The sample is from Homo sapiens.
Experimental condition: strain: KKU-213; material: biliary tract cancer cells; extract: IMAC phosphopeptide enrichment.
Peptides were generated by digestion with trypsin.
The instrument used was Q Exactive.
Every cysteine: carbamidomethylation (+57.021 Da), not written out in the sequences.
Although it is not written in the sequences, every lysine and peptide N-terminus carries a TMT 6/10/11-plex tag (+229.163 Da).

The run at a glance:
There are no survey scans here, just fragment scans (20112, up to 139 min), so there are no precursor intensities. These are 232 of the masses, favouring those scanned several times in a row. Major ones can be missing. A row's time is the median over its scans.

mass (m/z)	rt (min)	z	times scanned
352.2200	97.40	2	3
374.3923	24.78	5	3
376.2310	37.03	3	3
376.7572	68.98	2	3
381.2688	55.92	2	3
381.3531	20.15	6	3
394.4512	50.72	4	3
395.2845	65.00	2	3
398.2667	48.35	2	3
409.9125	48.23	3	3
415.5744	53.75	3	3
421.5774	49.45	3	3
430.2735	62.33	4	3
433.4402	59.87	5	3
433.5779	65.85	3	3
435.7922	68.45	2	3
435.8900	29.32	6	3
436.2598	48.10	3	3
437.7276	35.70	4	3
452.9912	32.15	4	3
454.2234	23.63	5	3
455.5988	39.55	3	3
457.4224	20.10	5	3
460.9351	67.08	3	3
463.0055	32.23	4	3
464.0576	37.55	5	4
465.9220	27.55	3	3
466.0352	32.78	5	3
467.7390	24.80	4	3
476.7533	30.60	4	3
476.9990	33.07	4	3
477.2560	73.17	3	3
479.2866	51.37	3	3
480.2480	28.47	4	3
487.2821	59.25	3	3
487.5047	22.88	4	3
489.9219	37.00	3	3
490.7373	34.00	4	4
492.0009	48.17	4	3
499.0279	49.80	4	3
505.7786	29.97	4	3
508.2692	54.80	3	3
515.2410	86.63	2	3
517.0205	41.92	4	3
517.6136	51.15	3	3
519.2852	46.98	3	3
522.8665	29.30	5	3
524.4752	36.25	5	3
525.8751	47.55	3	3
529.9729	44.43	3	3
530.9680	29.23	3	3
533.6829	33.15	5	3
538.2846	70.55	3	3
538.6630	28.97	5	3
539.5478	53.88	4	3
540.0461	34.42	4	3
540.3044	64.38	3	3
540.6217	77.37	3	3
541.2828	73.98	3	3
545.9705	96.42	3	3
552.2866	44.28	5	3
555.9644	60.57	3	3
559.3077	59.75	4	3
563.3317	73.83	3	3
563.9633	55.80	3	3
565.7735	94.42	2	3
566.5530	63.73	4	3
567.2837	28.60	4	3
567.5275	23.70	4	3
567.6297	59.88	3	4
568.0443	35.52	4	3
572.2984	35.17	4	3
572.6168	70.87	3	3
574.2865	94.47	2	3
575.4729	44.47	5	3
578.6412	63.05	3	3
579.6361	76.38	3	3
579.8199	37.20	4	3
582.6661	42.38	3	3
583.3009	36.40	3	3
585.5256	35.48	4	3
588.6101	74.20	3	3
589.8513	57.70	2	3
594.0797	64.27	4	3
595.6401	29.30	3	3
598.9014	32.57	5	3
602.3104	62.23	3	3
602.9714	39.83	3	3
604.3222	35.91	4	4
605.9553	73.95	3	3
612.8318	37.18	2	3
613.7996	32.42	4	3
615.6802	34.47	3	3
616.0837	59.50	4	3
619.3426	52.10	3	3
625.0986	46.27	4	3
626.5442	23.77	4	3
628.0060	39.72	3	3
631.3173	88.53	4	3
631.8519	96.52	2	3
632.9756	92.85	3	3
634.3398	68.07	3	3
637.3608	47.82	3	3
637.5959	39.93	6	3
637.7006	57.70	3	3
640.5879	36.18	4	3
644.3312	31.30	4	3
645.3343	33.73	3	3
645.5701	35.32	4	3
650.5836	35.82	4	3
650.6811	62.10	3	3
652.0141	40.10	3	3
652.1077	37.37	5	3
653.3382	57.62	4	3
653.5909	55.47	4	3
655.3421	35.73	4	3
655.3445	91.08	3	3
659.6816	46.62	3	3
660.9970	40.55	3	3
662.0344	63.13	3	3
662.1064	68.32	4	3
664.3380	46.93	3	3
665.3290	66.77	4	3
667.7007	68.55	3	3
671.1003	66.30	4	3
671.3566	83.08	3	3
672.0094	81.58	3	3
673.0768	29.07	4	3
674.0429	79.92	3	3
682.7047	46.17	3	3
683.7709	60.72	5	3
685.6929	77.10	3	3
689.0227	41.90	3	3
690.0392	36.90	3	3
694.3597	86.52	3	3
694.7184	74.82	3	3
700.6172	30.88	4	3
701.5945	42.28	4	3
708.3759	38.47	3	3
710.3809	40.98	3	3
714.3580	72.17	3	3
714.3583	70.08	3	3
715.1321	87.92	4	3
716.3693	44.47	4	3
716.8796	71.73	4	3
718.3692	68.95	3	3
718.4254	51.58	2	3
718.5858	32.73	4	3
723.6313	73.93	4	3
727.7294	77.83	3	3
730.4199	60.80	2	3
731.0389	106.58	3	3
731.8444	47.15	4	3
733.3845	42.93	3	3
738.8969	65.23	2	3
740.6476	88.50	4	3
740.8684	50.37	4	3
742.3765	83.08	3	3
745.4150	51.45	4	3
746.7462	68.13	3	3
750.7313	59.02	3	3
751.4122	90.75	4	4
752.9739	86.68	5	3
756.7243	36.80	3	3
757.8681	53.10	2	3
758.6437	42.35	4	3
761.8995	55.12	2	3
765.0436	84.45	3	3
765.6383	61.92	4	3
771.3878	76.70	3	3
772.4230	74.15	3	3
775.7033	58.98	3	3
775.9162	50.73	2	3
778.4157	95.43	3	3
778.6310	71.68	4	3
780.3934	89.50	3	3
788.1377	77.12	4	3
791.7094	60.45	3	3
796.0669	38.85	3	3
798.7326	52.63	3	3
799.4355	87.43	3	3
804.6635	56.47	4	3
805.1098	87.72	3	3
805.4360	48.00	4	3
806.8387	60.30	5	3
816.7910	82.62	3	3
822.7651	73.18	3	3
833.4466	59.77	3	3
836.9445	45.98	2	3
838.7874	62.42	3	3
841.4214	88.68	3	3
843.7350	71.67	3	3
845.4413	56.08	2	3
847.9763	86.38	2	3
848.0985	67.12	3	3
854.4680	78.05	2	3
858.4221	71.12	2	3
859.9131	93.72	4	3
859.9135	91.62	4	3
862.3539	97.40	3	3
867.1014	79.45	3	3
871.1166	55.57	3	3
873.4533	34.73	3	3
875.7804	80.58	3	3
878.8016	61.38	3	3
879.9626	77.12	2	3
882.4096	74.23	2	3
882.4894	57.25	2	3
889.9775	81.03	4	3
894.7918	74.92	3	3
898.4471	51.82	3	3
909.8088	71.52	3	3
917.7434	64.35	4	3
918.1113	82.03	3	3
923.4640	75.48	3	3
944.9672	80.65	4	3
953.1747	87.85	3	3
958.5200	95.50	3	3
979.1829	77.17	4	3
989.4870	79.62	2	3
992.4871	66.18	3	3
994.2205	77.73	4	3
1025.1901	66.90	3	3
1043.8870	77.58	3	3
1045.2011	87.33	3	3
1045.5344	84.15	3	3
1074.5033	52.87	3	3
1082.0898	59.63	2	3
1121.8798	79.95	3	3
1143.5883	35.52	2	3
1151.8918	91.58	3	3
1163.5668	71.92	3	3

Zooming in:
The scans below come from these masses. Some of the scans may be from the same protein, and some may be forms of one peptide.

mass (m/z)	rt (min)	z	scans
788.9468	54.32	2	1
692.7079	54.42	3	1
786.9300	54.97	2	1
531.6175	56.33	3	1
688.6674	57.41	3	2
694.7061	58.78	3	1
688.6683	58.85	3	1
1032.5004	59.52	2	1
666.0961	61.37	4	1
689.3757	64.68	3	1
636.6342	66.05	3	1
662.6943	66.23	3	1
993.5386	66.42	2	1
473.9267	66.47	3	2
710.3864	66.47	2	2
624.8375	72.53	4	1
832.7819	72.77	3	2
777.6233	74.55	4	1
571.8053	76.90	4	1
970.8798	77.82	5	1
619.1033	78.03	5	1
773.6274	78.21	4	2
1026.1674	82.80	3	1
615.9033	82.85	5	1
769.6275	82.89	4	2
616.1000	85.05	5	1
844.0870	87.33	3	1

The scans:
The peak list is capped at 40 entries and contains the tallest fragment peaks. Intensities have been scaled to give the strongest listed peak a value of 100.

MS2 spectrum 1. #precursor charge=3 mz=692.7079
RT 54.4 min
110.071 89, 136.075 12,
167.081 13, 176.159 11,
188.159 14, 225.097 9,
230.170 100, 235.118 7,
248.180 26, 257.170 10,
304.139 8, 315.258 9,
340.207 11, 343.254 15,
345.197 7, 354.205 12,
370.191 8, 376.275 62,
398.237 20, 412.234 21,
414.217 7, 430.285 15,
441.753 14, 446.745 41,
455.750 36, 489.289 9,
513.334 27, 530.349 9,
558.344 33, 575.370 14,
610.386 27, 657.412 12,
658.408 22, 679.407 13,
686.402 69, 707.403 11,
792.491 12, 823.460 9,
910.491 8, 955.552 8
Identified fragments: 376.275 is y1, 513.334 is y2, 257.170 is y2++, 610.386 is y3, 343.254 is b1, 430.285 is b2, 558.344 is b3, 686.402 is b4, 823.460 is b5, 412.234 is b5++, 910.491 is b6, 455.750 is b6++, 679.407 is y4-H3PO4, 340.207 is y4-H3PO4++, 792.491 is y5-H3PO4, 955.552 is y6-H3PO4, 446.745 is b6-H2O++, 315.258 is a1, 530.349 is a3, 658.408 is a4, 225.097 is int. HS, 235.118 is int. PH, 110.071 is immonium H, 136.075 is immonium Y, 230.170 is whole tag
Leading candidate: ISQQHSIYIS[+79.9663]PHK - 99%

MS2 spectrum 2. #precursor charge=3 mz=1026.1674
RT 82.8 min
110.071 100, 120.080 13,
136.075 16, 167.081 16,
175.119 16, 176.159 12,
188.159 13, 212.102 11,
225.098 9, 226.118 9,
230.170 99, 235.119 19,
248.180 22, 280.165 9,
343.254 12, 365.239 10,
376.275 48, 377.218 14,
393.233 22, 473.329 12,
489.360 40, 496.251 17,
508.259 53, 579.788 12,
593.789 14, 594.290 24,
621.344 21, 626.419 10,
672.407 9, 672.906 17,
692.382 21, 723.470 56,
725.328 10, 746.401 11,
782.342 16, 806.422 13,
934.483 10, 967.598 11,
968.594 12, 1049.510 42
Identified fragments: 376.275 is y1, 489.360 is y2, 626.419 is y3, 723.470 is y4, 967.598 is y6, 393.233 is b1, 508.259 is b2, 621.344 is b3, 692.382 is b4, 806.422 is b5, 934.483 is b6, 1049.510 is b7, 593.789 is b8++, 782.342 is b11++, 672.407 is y10-H3PO4++, 365.239 is a1, 235.119 is int. PH, 110.071 is immonium H, 120.080 is immonium F, 136.075 is immonium Y, 230.170 is whole tag, 594.290 is b8++ 13C, 672.906 is y10-H3PO4++ 13C, 968.594 is y6 13C
Leading candidate: YDLANQDHMMDAPPLS[+79.9663]PFPHIK picked at isotope +1 - 99%

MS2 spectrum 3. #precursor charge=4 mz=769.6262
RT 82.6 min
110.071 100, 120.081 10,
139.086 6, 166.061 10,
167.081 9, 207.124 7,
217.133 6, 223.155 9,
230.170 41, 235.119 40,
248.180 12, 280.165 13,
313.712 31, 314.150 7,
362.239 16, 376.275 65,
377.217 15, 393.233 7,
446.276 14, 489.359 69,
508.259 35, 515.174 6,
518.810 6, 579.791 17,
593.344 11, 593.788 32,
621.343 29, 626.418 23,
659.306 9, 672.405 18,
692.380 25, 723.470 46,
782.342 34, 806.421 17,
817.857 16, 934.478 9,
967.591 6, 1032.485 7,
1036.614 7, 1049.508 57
Identified fragments: 376.275 is y1, 489.359 is y2, 626.418 is y3, 313.712 is y3++, 723.470 is y4, 362.239 is y4++, 967.591 is y6, 393.233 is b1, 508.259 is b2, 621.343 is b3, 692.380 is b4, 806.421 is b5, 934.478 is b6, 1049.508 is b7, 593.788 is b8++, 659.306 is b9++, 782.342 is b11++, 817.857 is b12++, 1036.614 is y7-H3PO4, 518.810 is y7-H3PO4++, 672.405 is y10-H3PO4++, 1032.485 is b7-NH3, 593.344 is a3, 207.124 is int. PH-CO, 235.119 is int. PH, 515.174 is int. DHMM, 110.071 is immonium H, 120.081 is immonium F, 230.170 is whole tag
Leading candidate: YDLANQDHMMDAPPLS[+79.9663]PFPHIK - 99%

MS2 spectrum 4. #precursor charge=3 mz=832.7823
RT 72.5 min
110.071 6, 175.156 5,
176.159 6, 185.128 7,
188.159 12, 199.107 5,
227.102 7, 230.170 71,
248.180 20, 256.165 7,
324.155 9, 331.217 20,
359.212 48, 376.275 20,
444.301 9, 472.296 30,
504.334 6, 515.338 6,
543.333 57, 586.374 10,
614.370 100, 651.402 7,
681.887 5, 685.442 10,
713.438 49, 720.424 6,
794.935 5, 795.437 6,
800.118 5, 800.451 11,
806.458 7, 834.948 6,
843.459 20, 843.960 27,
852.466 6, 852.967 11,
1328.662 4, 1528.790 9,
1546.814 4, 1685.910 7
Identified fragments: 376.275 is y1, 504.334 is y2, 651.402 is y3, 359.212 is b1, 472.296 is b2, 543.333 is b3, 614.370 is b4, 713.438 is b5, 720.424 is y4-H3PO4, 681.887 is y10-H3PO4++, 794.935 is y12-H3PO4++, 1685.910 is y13-H3PO4, 843.459 is y13-H3PO4++, 331.217 is a1, 444.301 is a2, 515.338 is a3, 586.374 is a4, 685.442 is a5, 800.118 is precursor-H3PO4+++, 185.128 is int. LA, 199.107 is int. PE-CO, 227.102 is int. PE, 256.165 is int. LAA, 324.155 is int. PPE, 230.170 is whole tag, 795.437 is y12-H3PO4++ 13C, 800.451 is precursor-H3PO4+++ 13C, 843.960 is y13-H3PO4++ 13C
Leading candidate: ELAAVPPELTGSRQS[+79.9663]FQK - 70%; alternatively ELAAVPPELTGS[+79.9663]RQSFQK - 15%; alternatively ELAAVPPELT[+79.9663]GSRQSFQK - 10%
Positional isomers that this scan does not fully resolve.

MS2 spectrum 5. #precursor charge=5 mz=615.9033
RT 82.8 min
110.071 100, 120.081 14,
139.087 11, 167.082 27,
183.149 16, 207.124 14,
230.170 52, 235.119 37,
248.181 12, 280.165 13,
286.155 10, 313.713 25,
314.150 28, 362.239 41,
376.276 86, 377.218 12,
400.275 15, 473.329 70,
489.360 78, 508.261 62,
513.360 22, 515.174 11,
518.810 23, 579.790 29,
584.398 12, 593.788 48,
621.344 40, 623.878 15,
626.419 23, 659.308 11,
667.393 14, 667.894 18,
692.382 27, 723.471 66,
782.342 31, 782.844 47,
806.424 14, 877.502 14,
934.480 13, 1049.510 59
Same neutral mass as scan 3, at another charge and at about the same time. The peaks in common include that scan's b9++, b11++, y1, y2, y3, y3++, y4 and y4++.
Identified fragments: 376.276 is y1, 489.360 is y2, 626.419 is y3, 313.713 is y3++, 723.471 is y4, 362.239 is y4++, 508.261 is b2, 621.344 is b3, 692.382 is b4, 806.424 is b5, 934.480 is b6, 1049.510 is b7, 593.788 is b8++, 659.308 is b9++, 782.342 is b11++, 518.810 is y7-H3PO4++, 623.878 is y9-H3PO4++, 207.124 is int. PH-CO, 235.119 is int. PH, 515.174 is int. DHMM, 110.071 is immonium H, 120.081 is immonium F, 230.170 is whole tag, 782.844 is b11++ 13C
Leading candidate: YDLANQDHMMDAPPLS[+79.9663]PFPHIK - 99%

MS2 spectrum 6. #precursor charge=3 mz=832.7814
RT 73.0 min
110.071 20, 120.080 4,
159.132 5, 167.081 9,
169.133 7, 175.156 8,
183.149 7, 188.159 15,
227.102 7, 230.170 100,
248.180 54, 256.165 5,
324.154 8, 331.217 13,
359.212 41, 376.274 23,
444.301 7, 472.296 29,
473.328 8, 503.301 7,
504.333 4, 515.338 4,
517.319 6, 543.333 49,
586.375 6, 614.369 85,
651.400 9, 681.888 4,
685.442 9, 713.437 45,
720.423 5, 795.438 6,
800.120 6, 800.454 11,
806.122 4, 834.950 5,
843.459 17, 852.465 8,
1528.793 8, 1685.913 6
Identified fragments: 376.274 is y1, 504.333 is y2, 651.400 is y3, 359.212 is b1, 472.296 is b2, 543.333 is b3, 614.369 is b4, 713.437 is b5, 720.423 is y4-H3PO4, 681.888 is y10-H3PO4++, 1685.913 is y13-H3PO4, 843.459 is y13-H3PO4++, 331.217 is a1, 444.301 is a2, 515.338 is a3, 586.375 is a4, 685.442 is a5, 800.120 is precursor-H3PO4+++, 227.102 is int. PE, 256.165 is int. LAA, 324.154 is int. PPE, 120.080 is immonium F, 230.170 is whole tag, 800.454 is precursor-H3PO4+++ 13C
Leading candidate: ELAAVPPELTGSRQS[+79.9663]FQK - 70%; alternatively ELAAVPPELTGS[+79.9663]RQSFQK - 15%; alternatively ELAAVPPELT[+79.9663]GSRQSFQK - 10%
Positional isomers that this scan does not fully resolve.

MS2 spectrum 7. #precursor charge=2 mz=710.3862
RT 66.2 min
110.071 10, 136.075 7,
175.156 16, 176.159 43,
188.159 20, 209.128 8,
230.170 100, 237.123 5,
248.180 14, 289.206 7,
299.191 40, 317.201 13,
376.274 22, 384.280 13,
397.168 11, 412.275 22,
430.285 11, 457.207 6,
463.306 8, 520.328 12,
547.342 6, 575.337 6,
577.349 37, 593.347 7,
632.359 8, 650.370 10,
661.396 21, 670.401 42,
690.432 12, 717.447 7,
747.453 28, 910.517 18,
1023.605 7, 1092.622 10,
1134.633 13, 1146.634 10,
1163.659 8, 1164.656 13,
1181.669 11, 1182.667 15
Identified fragments: 376.274 is y1, 463.306 is y2, 520.328 is y3, 577.349 is y4, 690.432 is y5, 747.453 is y6, 910.517 is y7, 1023.605 is y8, 397.168 is b1, 412.275 is b2-H3PO4, 575.337 is b3-H3PO4, 632.359 is b4-H3PO4, 661.396 is precursor-H3PO4++, 136.075 is immonium Y, 230.170 is whole tag
Leading candidate: S[+79.9663]LYGLGGSK - 99%

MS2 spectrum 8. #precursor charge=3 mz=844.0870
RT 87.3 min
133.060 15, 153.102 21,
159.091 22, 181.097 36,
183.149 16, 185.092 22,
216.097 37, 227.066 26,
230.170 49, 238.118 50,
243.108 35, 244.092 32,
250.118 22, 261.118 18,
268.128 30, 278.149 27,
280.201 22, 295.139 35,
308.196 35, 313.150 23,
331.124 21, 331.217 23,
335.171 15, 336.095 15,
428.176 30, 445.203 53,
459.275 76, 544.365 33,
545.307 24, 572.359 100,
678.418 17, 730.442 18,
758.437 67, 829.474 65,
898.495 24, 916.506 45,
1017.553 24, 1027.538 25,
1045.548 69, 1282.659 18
Identified fragments: 133.060 is y1, 261.118 is y2, 445.203 is y4, 331.217 is b1, 459.275 is b2, 572.359 is b3, 758.437 is b4, 829.474 is b5, 916.506 is b6, 1045.548 is b7, 243.108 is y2-H2O, 244.092 is y2-NH3, 331.124 is y3-NH3, 428.176 is y4-NH3, 898.495 is b6-H2O, 1027.538 is b7-H2O, 1282.659 is b10-H3PO4, 544.365 is a3, 730.442 is a4, 1017.553 is a7, 185.092 is int. PS, 216.097 is int. SQ, 295.139 is int. PSQ-H2O, 308.196 is int. PPL, 313.150 is int. PSQ, 336.095 is int. PGT[+79.9663], 159.091 is immonium W, 230.170 is whole tag
Leading candidate: TQLWASEPGT[+79.9663]PPLPTSLPSQN - 75%; alternatively TQLWASEPGTPPLPTS[+79.9663]LPSQN - 10%; alternatively TQLWASEPGTPPLPT[+79.9663]SLPSQN - 10%
Positional isomers that this scan does not fully resolve.

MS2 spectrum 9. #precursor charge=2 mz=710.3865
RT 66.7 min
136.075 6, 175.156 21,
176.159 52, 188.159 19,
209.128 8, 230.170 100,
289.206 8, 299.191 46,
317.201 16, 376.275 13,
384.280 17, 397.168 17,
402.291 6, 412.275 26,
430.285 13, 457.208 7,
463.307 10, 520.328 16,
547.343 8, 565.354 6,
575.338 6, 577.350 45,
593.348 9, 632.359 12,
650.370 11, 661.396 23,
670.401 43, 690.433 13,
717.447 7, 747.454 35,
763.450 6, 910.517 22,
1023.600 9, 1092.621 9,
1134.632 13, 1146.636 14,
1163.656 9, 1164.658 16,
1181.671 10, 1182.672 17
Same precursor as scan 7. Recurring here: scan 7's y1, y2, y3, y4, y5, y6, y7 and y8.
Identified fragments: 376.275 is y1, 463.307 is y2, 520.328 is y3, 577.350 is y4, 690.433 is y5, 747.454 is y6, 910.517 is y7, 1023.600 is y8, 397.168 is b1, 412.275 is b2-H3PO4, 575.338 is b3-H3PO4, 632.359 is b4-H3PO4, 661.396 is precursor-H3PO4++, 136.075 is immonium Y, 230.170 is whole tag
Leading candidate: S[+79.9663]LYGLGGSK - 99%

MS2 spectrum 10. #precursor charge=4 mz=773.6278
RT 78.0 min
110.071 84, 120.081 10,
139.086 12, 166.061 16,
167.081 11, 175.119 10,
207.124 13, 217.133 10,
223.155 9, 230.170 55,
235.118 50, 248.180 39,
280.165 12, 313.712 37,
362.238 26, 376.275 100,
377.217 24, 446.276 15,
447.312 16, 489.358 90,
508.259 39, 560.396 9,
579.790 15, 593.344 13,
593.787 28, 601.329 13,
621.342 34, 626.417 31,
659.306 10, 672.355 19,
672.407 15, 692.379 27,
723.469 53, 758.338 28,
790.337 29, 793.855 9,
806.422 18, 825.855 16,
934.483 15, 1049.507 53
Compared with scan 5, this peptide measures about 16.00 Da heavier. Recurring here: scan 5's b8++, b9++, y1, y2, y3, y3++, y4 and y4++. Shifted by that mass, divided by the ion's charge: scan 5's b11++ to 790.337.
Identified fragments: 376.275 is y1, 489.358 is y2, 626.417 is y3, 313.712 is y3++, 723.469 is y4, 362.238 is y4++, 508.259 is b2, 621.342 is b3, 692.379 is b4, 806.422 is b5, 934.483 is b6, 1049.507 is b7, 593.787 is b8++, 659.306 is b9++, 790.337 is b11++, 825.855 is b12++, 672.407 is y10-H3PO4++, 593.344 is a3, 207.124 is int. PH-CO, 235.118 is int. PH, 110.071 is immonium H, 120.081 is immonium F, 230.170 is whole tag
Leading candidate: YDLANQDHMM[+15.9949]DAPPLS[+79.9663]PFPHIK - 90%; alternatively YDLANQDHM[+15.9949]MDAPPLS[+79.9663]PFPHIK - 10%
Positional isomers that this scan does not fully resolve.

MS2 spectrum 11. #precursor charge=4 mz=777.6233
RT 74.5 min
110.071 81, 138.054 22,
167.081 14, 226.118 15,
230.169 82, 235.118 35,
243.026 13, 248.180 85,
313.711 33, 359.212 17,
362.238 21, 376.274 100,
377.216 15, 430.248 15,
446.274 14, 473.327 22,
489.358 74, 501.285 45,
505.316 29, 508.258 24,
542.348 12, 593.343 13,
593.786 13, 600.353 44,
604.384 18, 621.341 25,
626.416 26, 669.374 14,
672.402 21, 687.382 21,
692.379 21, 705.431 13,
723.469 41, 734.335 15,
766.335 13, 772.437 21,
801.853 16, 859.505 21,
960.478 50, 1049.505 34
Compared with scan 10, the neutral mass is about 15.98 Da heavier. Recurring here: that scan's b7, b8++, y1, y2, y3, y3++, y4 and y4++.
Identified fragments: 376.274 is y1, 489.358 is y2, 626.416 is y3, 313.711 is y3++, 723.469 is y4, 362.238 is y4++, 508.258 is b2, 621.341 is b3, 692.379 is b4, 1049.505 is b7, 593.786 is b8++, 672.402 is y10-H3PO4++, 593.343 is a3, 235.118 is int. PH, 110.071 is immonium H, 230.169 is whole tag
Leading candidate: YDLANQDHM[+15.9949]M[+15.9949]DAPPLS[+79.9663]PFPHIK - 90%

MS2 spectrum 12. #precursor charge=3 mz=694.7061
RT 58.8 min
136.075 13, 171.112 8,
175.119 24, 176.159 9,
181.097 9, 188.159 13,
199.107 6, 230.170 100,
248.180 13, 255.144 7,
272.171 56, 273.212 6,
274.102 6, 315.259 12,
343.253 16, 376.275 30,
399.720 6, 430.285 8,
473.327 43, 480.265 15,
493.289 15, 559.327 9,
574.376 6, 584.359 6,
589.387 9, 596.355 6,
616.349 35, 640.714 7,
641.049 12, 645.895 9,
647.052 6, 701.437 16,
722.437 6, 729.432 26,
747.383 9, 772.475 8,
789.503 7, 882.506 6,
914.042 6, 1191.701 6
Identified fragments: 175.119 is y1, 272.171 is y2, 343.253 is b1, 430.285 is b2, 559.327 is b3, 616.349 is b4, 729.432 is b5, 255.144 is y2-NH3, 315.259 is a1, 701.437 is a5, 274.102 is int. SEG, 230.170 is whole tag
Leading candidate: ISEGLPTPTKM[+15.9949]T[+79.9663]PR - 70%; alternatively ISEGLPT[+79.9663]PTKM[+15.9949]TPR - 20%; alternatively ISEGLPTPT[+79.9663]KM[+15.9949]TPR - 10%
Positional isomers that this scan does not fully resolve.

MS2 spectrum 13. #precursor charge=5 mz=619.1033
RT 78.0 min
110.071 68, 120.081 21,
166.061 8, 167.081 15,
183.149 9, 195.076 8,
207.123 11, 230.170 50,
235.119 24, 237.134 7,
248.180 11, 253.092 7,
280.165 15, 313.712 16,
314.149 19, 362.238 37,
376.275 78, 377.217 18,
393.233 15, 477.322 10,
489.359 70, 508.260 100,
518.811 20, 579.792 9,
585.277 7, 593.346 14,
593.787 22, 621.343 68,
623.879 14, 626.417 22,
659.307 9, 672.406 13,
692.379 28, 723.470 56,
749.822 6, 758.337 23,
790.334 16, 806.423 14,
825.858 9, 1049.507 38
The same neutral mass as scan 10, at another charge and at about the same time. Recurring here: scan 10's b11++, b12++, y1, y2, y3, y3++, y4 and y4++.
Identified fragments: 376.275 is y1, 489.359 is y2, 626.417 is y3, 313.712 is y3++, 723.470 is y4, 362.238 is y4++, 393.233 is b1, 508.260 is b2, 621.343 is b3, 692.379 is b4, 806.423 is b5, 1049.507 is b7, 593.787 is b8++, 659.307 is b9++, 790.334 is b11++, 825.858 is b12++, 518.811 is y7-H3PO4++, 623.879 is y9-H3PO4++, 672.406 is y10-H3PO4++, 585.277 is b8-NH3++, 593.346 is a3, 207.123 is int. PH-CO, 235.119 is int. PH, 253.092 is int. DH, 110.071 is immonium H, 120.081 is immonium F, 230.170 is whole tag
Leading candidate: YDLANQDHMM[+15.9949]DAPPLS[+79.9663]PFPHIK - 90%; alternatively YDLANQDHM[+15.9949]MDAPPLS[+79.9663]PFPHIK - 10%
Positional isomers that this scan does not fully resolve.

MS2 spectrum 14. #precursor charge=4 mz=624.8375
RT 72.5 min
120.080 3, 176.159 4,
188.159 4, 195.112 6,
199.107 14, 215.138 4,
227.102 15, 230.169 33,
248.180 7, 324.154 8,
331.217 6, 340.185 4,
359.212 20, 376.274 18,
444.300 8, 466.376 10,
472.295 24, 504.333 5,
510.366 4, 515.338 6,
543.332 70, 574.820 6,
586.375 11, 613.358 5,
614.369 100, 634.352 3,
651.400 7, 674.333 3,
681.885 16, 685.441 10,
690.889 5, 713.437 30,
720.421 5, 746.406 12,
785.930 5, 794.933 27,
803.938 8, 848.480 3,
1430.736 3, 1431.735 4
Identified fragments: 376.274 is y1, 504.333 is y2, 651.400 is y3, 674.333 is y9++, 359.212 is b1, 472.295 is b2, 543.332 is b3, 614.369 is b4, 713.437 is b5, 720.421 is y4-H3PO4, 848.480 is y5-H3PO4, 574.820 is y8-H3PO4++, 681.885 is y10-H3PO4++, 746.406 is y11-H3PO4++, 794.933 is y12-H3PO4++, 331.217 is a1, 444.300 is a2, 515.338 is a3, 586.375 is a4, 685.441 is a5, 195.112 is int. PP, 199.107 is int. PE-CO, 215.138 is int. LT, 227.102 is int. PE, 324.154 is int. PPE, 340.185 is int. PEL, 120.080 is immonium F, 230.169 is whole tag
Leading candidate: ELAAVPPELTGSRQS[+79.9663]FQK - 80%; alternatively ELAAVPPELTGS[+79.9663]RQSFQK - 15%
Positional isomers that this scan does not fully resolve.

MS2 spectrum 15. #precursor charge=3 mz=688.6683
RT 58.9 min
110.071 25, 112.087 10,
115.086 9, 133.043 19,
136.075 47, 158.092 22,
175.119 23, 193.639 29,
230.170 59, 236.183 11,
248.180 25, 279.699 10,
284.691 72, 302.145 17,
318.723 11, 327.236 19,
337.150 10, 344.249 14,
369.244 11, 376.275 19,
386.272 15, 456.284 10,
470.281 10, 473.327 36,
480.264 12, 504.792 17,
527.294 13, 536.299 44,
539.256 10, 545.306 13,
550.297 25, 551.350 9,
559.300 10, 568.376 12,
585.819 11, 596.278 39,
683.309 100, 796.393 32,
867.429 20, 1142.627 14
Identified fragments: 175.119 is y1, 539.256 is y5, 596.278 is y6, 683.309 is y7, 796.393 is y8, 867.429 is y9, 386.272 is b1, 193.639 is b1++, 158.092 is y1-NH3, 302.145 is y3-NH3, 568.376 is b3-H3PO4, 284.691 is b3-H3PO4++, 470.281 is b8-H3PO4++, 550.297 is b9-H3PO4++, 585.819 is b10-H3PO4++, 112.087 is immonium R-NH3, 133.043 is immonium C(cam), 136.075 is immonium Y, 230.170 is whole tag
Leading candidate: RIS[+79.9663]IGGGSCAISGGYGSR - 95%

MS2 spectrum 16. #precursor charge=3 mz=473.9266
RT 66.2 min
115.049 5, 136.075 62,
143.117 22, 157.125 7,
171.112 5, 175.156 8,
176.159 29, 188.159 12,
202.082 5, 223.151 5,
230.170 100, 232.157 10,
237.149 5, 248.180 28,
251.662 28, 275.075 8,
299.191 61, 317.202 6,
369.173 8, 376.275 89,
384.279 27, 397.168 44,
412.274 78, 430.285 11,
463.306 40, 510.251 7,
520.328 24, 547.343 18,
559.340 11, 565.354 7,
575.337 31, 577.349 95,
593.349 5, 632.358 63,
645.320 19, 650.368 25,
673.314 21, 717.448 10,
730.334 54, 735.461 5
Same neutral mass as scan 7, in a different charge state and at about the same time. Shared peaks include that scan's b1, y1, y2, y3 and y4.
Identified fragments: 376.275 is y1, 463.306 is y2, 232.157 is y2++, 520.328 is y3, 577.349 is y4, 397.168 is b1, 510.251 is b2, 673.314 is b3, 730.334 is b4, 223.151 is y2-H2O++, 251.662 is y3-H2O++, 559.340 is y4-H2O, 412.274 is b2-H3PO4, 575.337 is b3-H3PO4, 632.358 is b4-H3PO4, 369.173 is a1, 645.320 is a3, 115.049 is int. GG, 143.117 is int. GL-CO, 171.112 is int. GL, 202.082 is int. GGS, 136.075 is immonium Y, 230.170 is whole tag
Leading candidate: S[+79.9663]LYGLGGSK - 99%

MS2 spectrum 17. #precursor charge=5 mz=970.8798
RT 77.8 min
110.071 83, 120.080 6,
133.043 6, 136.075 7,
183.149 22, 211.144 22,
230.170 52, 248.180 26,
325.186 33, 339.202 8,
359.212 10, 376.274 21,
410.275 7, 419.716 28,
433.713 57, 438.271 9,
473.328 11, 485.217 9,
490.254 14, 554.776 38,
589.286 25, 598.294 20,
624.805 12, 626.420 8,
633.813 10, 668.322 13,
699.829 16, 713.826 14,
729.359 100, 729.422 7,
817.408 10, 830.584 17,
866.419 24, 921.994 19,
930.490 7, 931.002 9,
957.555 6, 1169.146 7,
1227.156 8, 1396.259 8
Identified fragments: 376.274 is y1, 830.584 is y3, 359.212 is b1, 729.359 is b5, 866.419 is b6, 433.713 is b6++, 490.254 is b7++, 554.776 is b8++, 598.294 is b9++, 633.813 is b10++, 713.826 is b11++, 626.420 is y7-H3PO4++, 589.286 is b9-H2O++, 624.805 is b10-H2O++, 183.149 is int. PL-CO, 211.144 is int. PL, 325.186 is int. PLN, 339.202 is int. PLQ, 438.271 is int. PLNL, 485.217 is int. CPLN, 110.071 is immonium H, 133.043 is immonium C(cam), 136.075 is immonium Y, 230.170 is whole tag
Leading candidate: EGPTDHLESACPLNLPLQNNHTAADMYLS[+79.9663]PVRS[+79.9663]PKK picked at isotope +2 - 60%; alternatively EGPTDHLESACPLNLPLQNNHTAADMY[+79.9663]LSPVRS[+79.9663]PKK picked at isotope +2 - 15%; alternatively EGPTDHLESACPLNLPLQNNHT[+79.9663]AADMYLSPVRS[+79.9663]PKK picked at isotope +2 - 10%; alternatively something else - 15%
Positional isomers that this scan does not fully resolve.

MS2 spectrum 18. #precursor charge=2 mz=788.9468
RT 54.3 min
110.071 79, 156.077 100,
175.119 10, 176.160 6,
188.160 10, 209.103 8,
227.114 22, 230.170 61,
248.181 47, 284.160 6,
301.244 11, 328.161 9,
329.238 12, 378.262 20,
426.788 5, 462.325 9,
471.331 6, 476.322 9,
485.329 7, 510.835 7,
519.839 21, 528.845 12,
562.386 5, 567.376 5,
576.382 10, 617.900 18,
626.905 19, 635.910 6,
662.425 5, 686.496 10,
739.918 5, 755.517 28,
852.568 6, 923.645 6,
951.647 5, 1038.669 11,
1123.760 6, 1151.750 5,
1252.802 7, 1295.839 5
Identified fragments: 156.077 is y1, 227.114 is y2, 328.161 is y3, 329.238 is b1, 686.496 is b2, 209.103 is y2-H2O, 755.517 is b3-H3PO4, 852.568 is b4-H3PO4, 951.647 is b5-H3PO4, 476.322 is b5-H3PO4++, 1038.669 is b6-H3PO4, 519.839 is b6-H3PO4++, 1151.750 is b7-H3PO4, 576.382 is b7-H3PO4++, 1252.802 is b8-H3PO4, 626.905 is b8-H3PO4++, 662.425 is b9-H3PO4++, 301.244 is a1, 284.160 is int. PVS, 110.071 is immonium H, 230.170 is whole tag
Leading candidate: VKS[+79.9663]PVSLTAH - 99%

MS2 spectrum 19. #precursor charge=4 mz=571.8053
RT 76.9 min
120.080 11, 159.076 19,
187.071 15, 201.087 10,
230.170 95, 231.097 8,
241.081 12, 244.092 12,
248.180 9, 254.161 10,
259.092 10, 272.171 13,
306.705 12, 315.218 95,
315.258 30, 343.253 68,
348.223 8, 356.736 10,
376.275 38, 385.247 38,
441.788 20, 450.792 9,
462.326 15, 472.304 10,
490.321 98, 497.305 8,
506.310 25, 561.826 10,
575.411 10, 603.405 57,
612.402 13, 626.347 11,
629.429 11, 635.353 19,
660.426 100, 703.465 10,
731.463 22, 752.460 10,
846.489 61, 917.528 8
Identified fragments: 376.275 is y1, 629.429 is y3, 315.218 is y3++, 343.253 is b1, 490.321 is b2, 603.405 is b3, 660.426 is b4, 731.463 is b5, 846.489 is b6, 917.528 is b7, 612.402 is y3-NH3, 306.705 is y3-NH3++, 356.736 is y4-H3PO4++, 385.247 is y5-H3PO4++, 441.788 is y6-H3PO4++, 506.310 is y7-H3PO4++, 635.353 is y9-H3PO4++, 315.258 is a1, 462.326 is a2, 575.411 is a3, 703.465 is a5, 159.076 is int. AD-CO, 187.071 is int. AD, 201.087 is int. AE, 231.097 is int. EE-CO, 241.081 is int. EE-H2O, 244.092 is int. GAD, 254.161 is int. PR, 259.092 is int. EE, 120.080 is immonium F, 230.170 is whole tag
Leading candidate: IFLGADAEEEIGT[+79.9663]PRK - 99%

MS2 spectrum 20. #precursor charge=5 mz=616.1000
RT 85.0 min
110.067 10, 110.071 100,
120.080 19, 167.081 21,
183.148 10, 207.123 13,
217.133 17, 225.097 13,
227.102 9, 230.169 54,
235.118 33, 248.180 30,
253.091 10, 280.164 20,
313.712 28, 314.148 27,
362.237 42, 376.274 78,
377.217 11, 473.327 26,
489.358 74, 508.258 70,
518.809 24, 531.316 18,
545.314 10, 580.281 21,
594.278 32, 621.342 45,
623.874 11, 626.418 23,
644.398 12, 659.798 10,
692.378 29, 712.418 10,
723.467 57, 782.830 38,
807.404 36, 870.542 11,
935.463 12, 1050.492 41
Relative to scan 5, this peptide measures about 0.98 Da heavier. The peaks in common include scan 5's b3, b4, y1, y2, y3, y3++, y4 and y4++. Shifted by that mass, divided by the ion's charge: that scan's b5 to 807.404, b6 to 935.463, b7 to 1050.492, b8++ to 594.278, b9++ to 659.798.
Identified fragments: 376.274 is y1, 489.358 is y2, 626.418 is y3, 313.712 is y3++, 723.467 is y4, 362.237 is y4++, 870.542 is y5, 508.258 is b2, 621.342 is b3, 692.378 is b4, 807.404 is b5, 935.463 is b6, 1050.492 is b7, 594.278 is b8++, 659.798 is b9++, 782.830 is b11++, 518.809 is y7-H3PO4++, 623.874 is y9-H3PO4++, 207.123 is int. PH-CO, 225.097 is int. DH-CO, 235.118 is int. PH, 253.091 is int. DH, 110.071 is immonium H, 120.080 is immonium F, 230.169 is whole tag
Leading candidate: YDLAN[+0.9840]QDHMMDAPPLS[+79.9663]PFPHIK - 90%

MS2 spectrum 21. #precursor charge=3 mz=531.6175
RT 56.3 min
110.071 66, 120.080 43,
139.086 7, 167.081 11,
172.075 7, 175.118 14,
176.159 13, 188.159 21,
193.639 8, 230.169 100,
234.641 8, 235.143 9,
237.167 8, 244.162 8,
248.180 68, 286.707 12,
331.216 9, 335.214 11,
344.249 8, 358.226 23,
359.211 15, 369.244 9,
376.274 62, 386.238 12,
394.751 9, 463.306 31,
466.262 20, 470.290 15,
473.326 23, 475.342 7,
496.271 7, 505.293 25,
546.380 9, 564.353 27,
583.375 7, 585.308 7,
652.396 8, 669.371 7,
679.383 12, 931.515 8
Identified fragments: 376.274 is y1, 463.306 is y2, 564.353 is y3, 679.383 is y4, 193.639 is b1++, 244.162 is b2++, 470.290 is b2-NH3, 583.375 is b3-NH3, 335.214 is b4-H3PO4++, 931.515 is b6-H3PO4, 466.262 is b6-H3PO4++, 120.080 is immonium F, 230.169 is whole tag
Leading candidate: RTLS[+79.9663]FDTSK - 99%

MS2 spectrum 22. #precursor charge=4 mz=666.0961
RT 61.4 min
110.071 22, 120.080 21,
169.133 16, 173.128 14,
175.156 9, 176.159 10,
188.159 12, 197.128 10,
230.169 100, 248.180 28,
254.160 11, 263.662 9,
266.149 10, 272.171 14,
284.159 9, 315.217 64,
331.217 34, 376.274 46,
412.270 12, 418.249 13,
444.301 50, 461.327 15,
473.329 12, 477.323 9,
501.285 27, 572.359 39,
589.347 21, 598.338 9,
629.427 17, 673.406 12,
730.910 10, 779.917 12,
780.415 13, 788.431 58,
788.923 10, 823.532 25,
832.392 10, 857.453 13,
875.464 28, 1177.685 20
Identified fragments: 376.274 is y1, 629.427 is y3, 315.217 is y3++, 331.217 is b1, 444.301 is b2, 572.359 is b3, 673.406 is b4, 788.431 is b5, 875.464 is b6, 730.910 is y10-H3PO4++, 857.453 is b6-H2O, 254.160 is int. PR, 120.080 is immonium F, 230.169 is whole tag
Leading candidate: TLQTDSIDSFETQRT[+79.9663]PRK - 90%

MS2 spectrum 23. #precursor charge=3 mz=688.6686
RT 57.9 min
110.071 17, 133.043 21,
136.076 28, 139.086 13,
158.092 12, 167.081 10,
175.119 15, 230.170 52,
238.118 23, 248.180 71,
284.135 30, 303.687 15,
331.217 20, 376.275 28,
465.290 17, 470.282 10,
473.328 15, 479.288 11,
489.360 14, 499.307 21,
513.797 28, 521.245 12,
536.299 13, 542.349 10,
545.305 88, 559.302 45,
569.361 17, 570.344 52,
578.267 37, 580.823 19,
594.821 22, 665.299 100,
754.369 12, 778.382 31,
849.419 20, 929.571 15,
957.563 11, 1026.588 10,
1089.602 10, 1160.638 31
Identified fragments: 175.119 is y1, 957.563 is b8, 479.288 is b8++, 559.302 is b9++, 594.821 is b10++, 158.092 is y1-NH3, 521.245 is y5-H3PO4, 578.267 is y6-H3PO4, 665.299 is y7-H3PO4, 778.382 is y8-H3PO4, 849.419 is y9-H3PO4, 569.361 is b3-NH3, 470.282 is b8-H2O++, 929.571 is a8, 133.043 is immonium C(cam), 136.076 is immonium Y, 230.170 is whole tag
Leading candidate: RISIGGGSCAISGGYGS[+79.9663]R - 90%

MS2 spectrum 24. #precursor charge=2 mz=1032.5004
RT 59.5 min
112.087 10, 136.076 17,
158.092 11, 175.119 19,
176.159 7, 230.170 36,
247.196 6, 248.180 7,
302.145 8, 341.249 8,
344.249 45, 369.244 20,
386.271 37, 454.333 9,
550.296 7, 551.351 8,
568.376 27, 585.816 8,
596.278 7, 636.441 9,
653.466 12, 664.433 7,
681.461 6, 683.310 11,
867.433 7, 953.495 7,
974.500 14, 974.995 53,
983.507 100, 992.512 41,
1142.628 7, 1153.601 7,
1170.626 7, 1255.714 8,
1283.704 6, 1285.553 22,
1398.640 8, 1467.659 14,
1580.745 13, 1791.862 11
The same neutral mass as scan 15, in a different charge state. Shared peaks include scan 15's b1, y1, y6, y7 and y9.
Identified fragments: 175.119 is y1, 596.278 is y6, 683.310 is y7, 867.433 is y9, 1285.553 is y14, 1398.640 is y15, 386.271 is b1, 158.092 is y1-NH3, 302.145 is y3-NH3, 1467.659 is y16-H3PO4, 1580.745 is y17-H3PO4, 568.376 is b3-H3PO4, 681.461 is b4-H3PO4, 550.296 is b9-H3PO4++, 1170.626 is b10-H3PO4, 585.816 is b10-H3PO4++, 1283.704 is b11-H3PO4, 983.507 is precursor-H3PO4++, 112.087 is immonium R-NH3, 136.076 is immonium Y, 230.170 is whole tag
Leading candidate: RIS[+79.9663]IGGGSCAISGGYGSR - 99%

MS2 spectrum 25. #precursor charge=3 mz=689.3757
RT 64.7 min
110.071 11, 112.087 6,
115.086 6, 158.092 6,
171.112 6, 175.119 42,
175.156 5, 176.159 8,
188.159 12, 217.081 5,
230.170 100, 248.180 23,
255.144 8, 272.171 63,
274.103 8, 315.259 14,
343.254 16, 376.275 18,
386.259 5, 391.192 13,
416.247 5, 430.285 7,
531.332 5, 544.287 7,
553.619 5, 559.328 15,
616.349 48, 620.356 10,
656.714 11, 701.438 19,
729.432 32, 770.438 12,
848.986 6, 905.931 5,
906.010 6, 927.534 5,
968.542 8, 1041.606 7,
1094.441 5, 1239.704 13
Identified fragments: 175.119 is y1, 272.171 is y2, 343.254 is b1, 430.285 is b2, 559.328 is b3, 616.349 is b4, 729.432 is b5, 927.534 is b7, 158.092 is y1-NH3, 255.144 is y2-NH3, 1041.606 is y7-H3PO4, 1239.704 is y9-H3PO4, 620.356 is y9-H3PO4++, 848.986 is b12-H3PO4++, 315.259 is a1, 531.332 is a3, 701.438 is a5, 656.714 is precursor-H3PO4+++, 171.112 is int. GL, 217.081 is int. SE, 274.103 is int. SEG, 112.087 is immonium R-NH3, 230.170 is whole tag
Leading candidate: ISEGLPTPTKMT[+79.9663]PR - 85%; alternatively ISEGLPTPT[+79.9663]KMTPR - 10%
Positional isomers that this scan does not fully resolve.

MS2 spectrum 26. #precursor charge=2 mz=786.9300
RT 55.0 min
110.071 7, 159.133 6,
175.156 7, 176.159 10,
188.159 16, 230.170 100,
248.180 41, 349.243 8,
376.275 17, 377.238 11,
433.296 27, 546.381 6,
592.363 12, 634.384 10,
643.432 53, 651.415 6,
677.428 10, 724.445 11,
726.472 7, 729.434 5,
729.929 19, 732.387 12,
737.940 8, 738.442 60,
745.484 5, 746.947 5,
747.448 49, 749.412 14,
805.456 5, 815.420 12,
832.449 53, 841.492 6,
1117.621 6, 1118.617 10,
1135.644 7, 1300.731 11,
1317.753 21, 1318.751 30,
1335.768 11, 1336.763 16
Identified fragments: 376.275 is y1, 433.296 is y2, 546.381 is y3, 643.432 is y4, 377.238 is b1, 634.384 is b3, 749.412 is b4, 726.472 is y5-H3PO4, 841.492 is y6-H3PO4, 732.387 is b4-NH3, 832.449 is b5-H3PO4, 349.243 is a1, 737.940 is precursor-H3PO4++, 230.170 is whole tag
Leading candidate: FTRDT[+79.9663]PLGK - 99%

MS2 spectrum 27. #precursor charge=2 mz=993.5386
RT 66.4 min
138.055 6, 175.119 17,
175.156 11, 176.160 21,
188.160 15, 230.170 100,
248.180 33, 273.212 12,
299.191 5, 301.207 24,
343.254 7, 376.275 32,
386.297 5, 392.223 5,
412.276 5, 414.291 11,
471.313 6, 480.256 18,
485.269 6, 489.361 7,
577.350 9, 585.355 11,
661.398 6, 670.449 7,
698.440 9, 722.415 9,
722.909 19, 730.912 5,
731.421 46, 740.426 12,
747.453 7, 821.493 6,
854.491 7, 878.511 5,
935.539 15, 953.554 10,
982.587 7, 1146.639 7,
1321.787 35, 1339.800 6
Identified fragments: 376.275 is y1, 489.361 is y2, 821.493 is y6, 878.511 is y7, 935.539 is y8, 301.207 is b1, 414.291 is b2, 471.313 is b3, 585.355 is b5, 698.440 is b6, 854.491 is b8-H3PO4, 953.554 is b9-H3PO4, 273.212 is a1, 386.297 is a2, 670.449 is a6, 230.170 is whole tag
Leading candidate: AIGGGLS[+79.9663]SVGGGSSTIK - 55%; alternatively AIGGGLSS[+79.9663]VGGGSSTIK - 40%
Positional isomers that this scan does not fully resolve.

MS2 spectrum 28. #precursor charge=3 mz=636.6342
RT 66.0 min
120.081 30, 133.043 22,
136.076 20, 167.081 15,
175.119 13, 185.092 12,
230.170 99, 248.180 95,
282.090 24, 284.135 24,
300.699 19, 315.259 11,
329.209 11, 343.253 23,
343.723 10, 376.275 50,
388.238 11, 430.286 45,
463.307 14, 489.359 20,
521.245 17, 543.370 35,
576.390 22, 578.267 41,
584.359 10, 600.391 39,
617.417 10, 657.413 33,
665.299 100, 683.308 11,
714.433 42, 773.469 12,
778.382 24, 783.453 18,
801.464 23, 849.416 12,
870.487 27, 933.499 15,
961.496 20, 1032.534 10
Identified fragments: 175.119 is y1, 343.253 is b1, 430.286 is b2, 543.370 is b3, 600.391 is b4, 657.413 is b5, 714.433 is b6, 801.464 is b7, 961.496 is b8, 1032.534 is b9, 521.245 is y5-H3PO4, 578.267 is y6-H3PO4, 665.299 is y7-H3PO4, 778.382 is y8-H3PO4, 849.416 is y9-H3PO4, 783.453 is b7-H2O, 315.259 is a1, 773.469 is a7, 933.499 is a8, 133.043 is immonium C(cam), 136.076 is immonium Y, 230.170 is whole tag
Leading candidate: ISIGGGSCAISGGYGS[+79.9663]R - 99%

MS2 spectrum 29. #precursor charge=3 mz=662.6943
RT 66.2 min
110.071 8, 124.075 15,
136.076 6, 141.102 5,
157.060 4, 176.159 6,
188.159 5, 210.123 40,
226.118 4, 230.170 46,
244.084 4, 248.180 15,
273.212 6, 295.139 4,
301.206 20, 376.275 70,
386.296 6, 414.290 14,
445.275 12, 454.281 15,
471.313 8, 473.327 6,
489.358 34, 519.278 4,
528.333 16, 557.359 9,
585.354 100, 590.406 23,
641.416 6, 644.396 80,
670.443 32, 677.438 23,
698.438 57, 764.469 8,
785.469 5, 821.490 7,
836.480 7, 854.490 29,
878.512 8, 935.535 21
Identified fragments: 376.275 is y1, 489.358 is y2, 590.406 is y3, 677.438 is y4, 764.469 is y5, 821.490 is y6, 878.512 is y7, 935.535 is y8, 301.206 is b1, 414.290 is b2, 471.313 is b3, 528.333 is b4, 585.354 is b5, 698.438 is b6, 785.469 is b7, 854.490 is b8-H3PO4, 273.212 is a1, 386.296 is a2, 557.359 is a5, 670.443 is a6, 230.170 is whole tag
Leading candidate: AIGGGLSS[+79.9663]VGGGSSTIK - 95%

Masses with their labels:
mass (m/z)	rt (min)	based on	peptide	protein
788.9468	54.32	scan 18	VKS[+79.9663]PVSLTAH	RBL1
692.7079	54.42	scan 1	ISQQHSIYIS[+79.9663]PHK	RBL1
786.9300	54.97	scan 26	FTRDT[+79.9663]PLGK	RBL1
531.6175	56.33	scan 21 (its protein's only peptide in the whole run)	RTLS[+79.9663]FDTSK	RAB11FIP2 (rests on one peptide)
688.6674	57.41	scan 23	RISIGGGSCAISGGYGS[+79.9663]R	KRT6A (or a close relative), a contaminant
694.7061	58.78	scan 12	ISEGLPTPTKM[+15.9949]T[+79.9663]PR (site uncertain)	RB1
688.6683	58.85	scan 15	RIS[+79.9663]IGGGSCAISGGYGSR	KRT6A (or a close relative), a contaminant
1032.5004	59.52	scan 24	RIS[+79.9663]IGGGSCAISGGYGSR	KRT6A (or a close relative), a contaminant
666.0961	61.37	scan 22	TLQTDSIDSFETQRT[+79.9663]PRK	RB1
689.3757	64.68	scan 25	ISEGLPTPTKMT[+79.9663]PR (site uncertain)	RB1
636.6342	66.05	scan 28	ISIGGGSCAISGGYGS[+79.9663]R	KRT6A (or a close relative), a contaminant
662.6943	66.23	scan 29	AIGGGLSS[+79.9663]VGGGSSTIK	KRT6A (or a close relative), a contaminant
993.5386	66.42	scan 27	AIGGGLS[+79.9663]SVGGGSSTIK (site uncertain)	KRT6A (or a close relative), a contaminant
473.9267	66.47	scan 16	S[+79.9663]LYGLGGSK	KRT6A (or a close relative), a contaminant
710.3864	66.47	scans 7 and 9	S[+79.9663]LYGLGGSK	KRT6A (or a close relative), a contaminant
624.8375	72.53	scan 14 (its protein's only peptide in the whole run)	ELAAVPPELTGSRQS[+79.9663]FQK (site uncertain)	DVL1 (or a close relative) (rests on one peptide)
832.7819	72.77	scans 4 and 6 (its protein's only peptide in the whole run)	ELAAVPPELTGSRQS[+79.9663]FQK (site uncertain)	DVL1 (or a close relative) (rests on one peptide)
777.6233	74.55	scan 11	YDLANQDHM[+15.9949]M[+15.9949]DAPPLS[+79.9663]PFPHIK	RBL1
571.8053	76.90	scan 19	IFLGADAEEEIGT[+79.9663]PRK	RBL1
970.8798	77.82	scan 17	EGPTDHLESACPLNLPLQNNHTAADMYLS[+79.9663]PVRS[+79.9663]PKK picked at isotope +2 (site uncertain)	RB1
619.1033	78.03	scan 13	YDLANQDHMM[+15.9949]DAPPLS[+79.9663]PFPHIK (site uncertain)	RBL1
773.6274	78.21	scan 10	YDLANQDHMM[+15.9949]DAPPLS[+79.9663]PFPHIK (site uncertain)	RBL1
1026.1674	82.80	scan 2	YDLANQDHMMDAPPLS[+79.9663]PFPHIK picked at isotope +1	RBL1
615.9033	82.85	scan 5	YDLANQDHMMDAPPLS[+79.9663]PFPHIK	RBL1
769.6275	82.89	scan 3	YDLANQDHMMDAPPLS[+79.9663]PFPHIK	RBL1
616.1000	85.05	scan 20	YDLAN[+0.9840]QDHMMDAPPLS[+79.9663]PFPHIK	RBL1
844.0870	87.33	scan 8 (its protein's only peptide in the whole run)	TQLWASEPGT[+79.9663]PPLPTSLPSQN (site uncertain)	SRRT (rests on one peptide)

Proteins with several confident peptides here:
- Scans 1, 2, 3, 5, 10, 11, 13, 18, 19, 20 and 26: 5 peptides of Retinoblastoma-like protein 1 (RBL1, P28749). These scans cover residues 320-344, 747-756, 949-970 and 979-991 of its 1068 residues.
- Scans 7, 9, 15, 16, 23, 24, 27, 28 and 29: 4 peptides of Keratin, type II cytoskeletal 6A (KRT6A, P02538), a common contaminant. These scans cover residues 60-86 and 534-550 of its 564 residues. Each could also come from a close relative.
- Scans 12, 17, 22 and 25: 3 peptides of Retinoblastoma-associated protein (RB1, P06400). These scans cover residues 342-359, 580-615 and 815-828 of its 928 residues.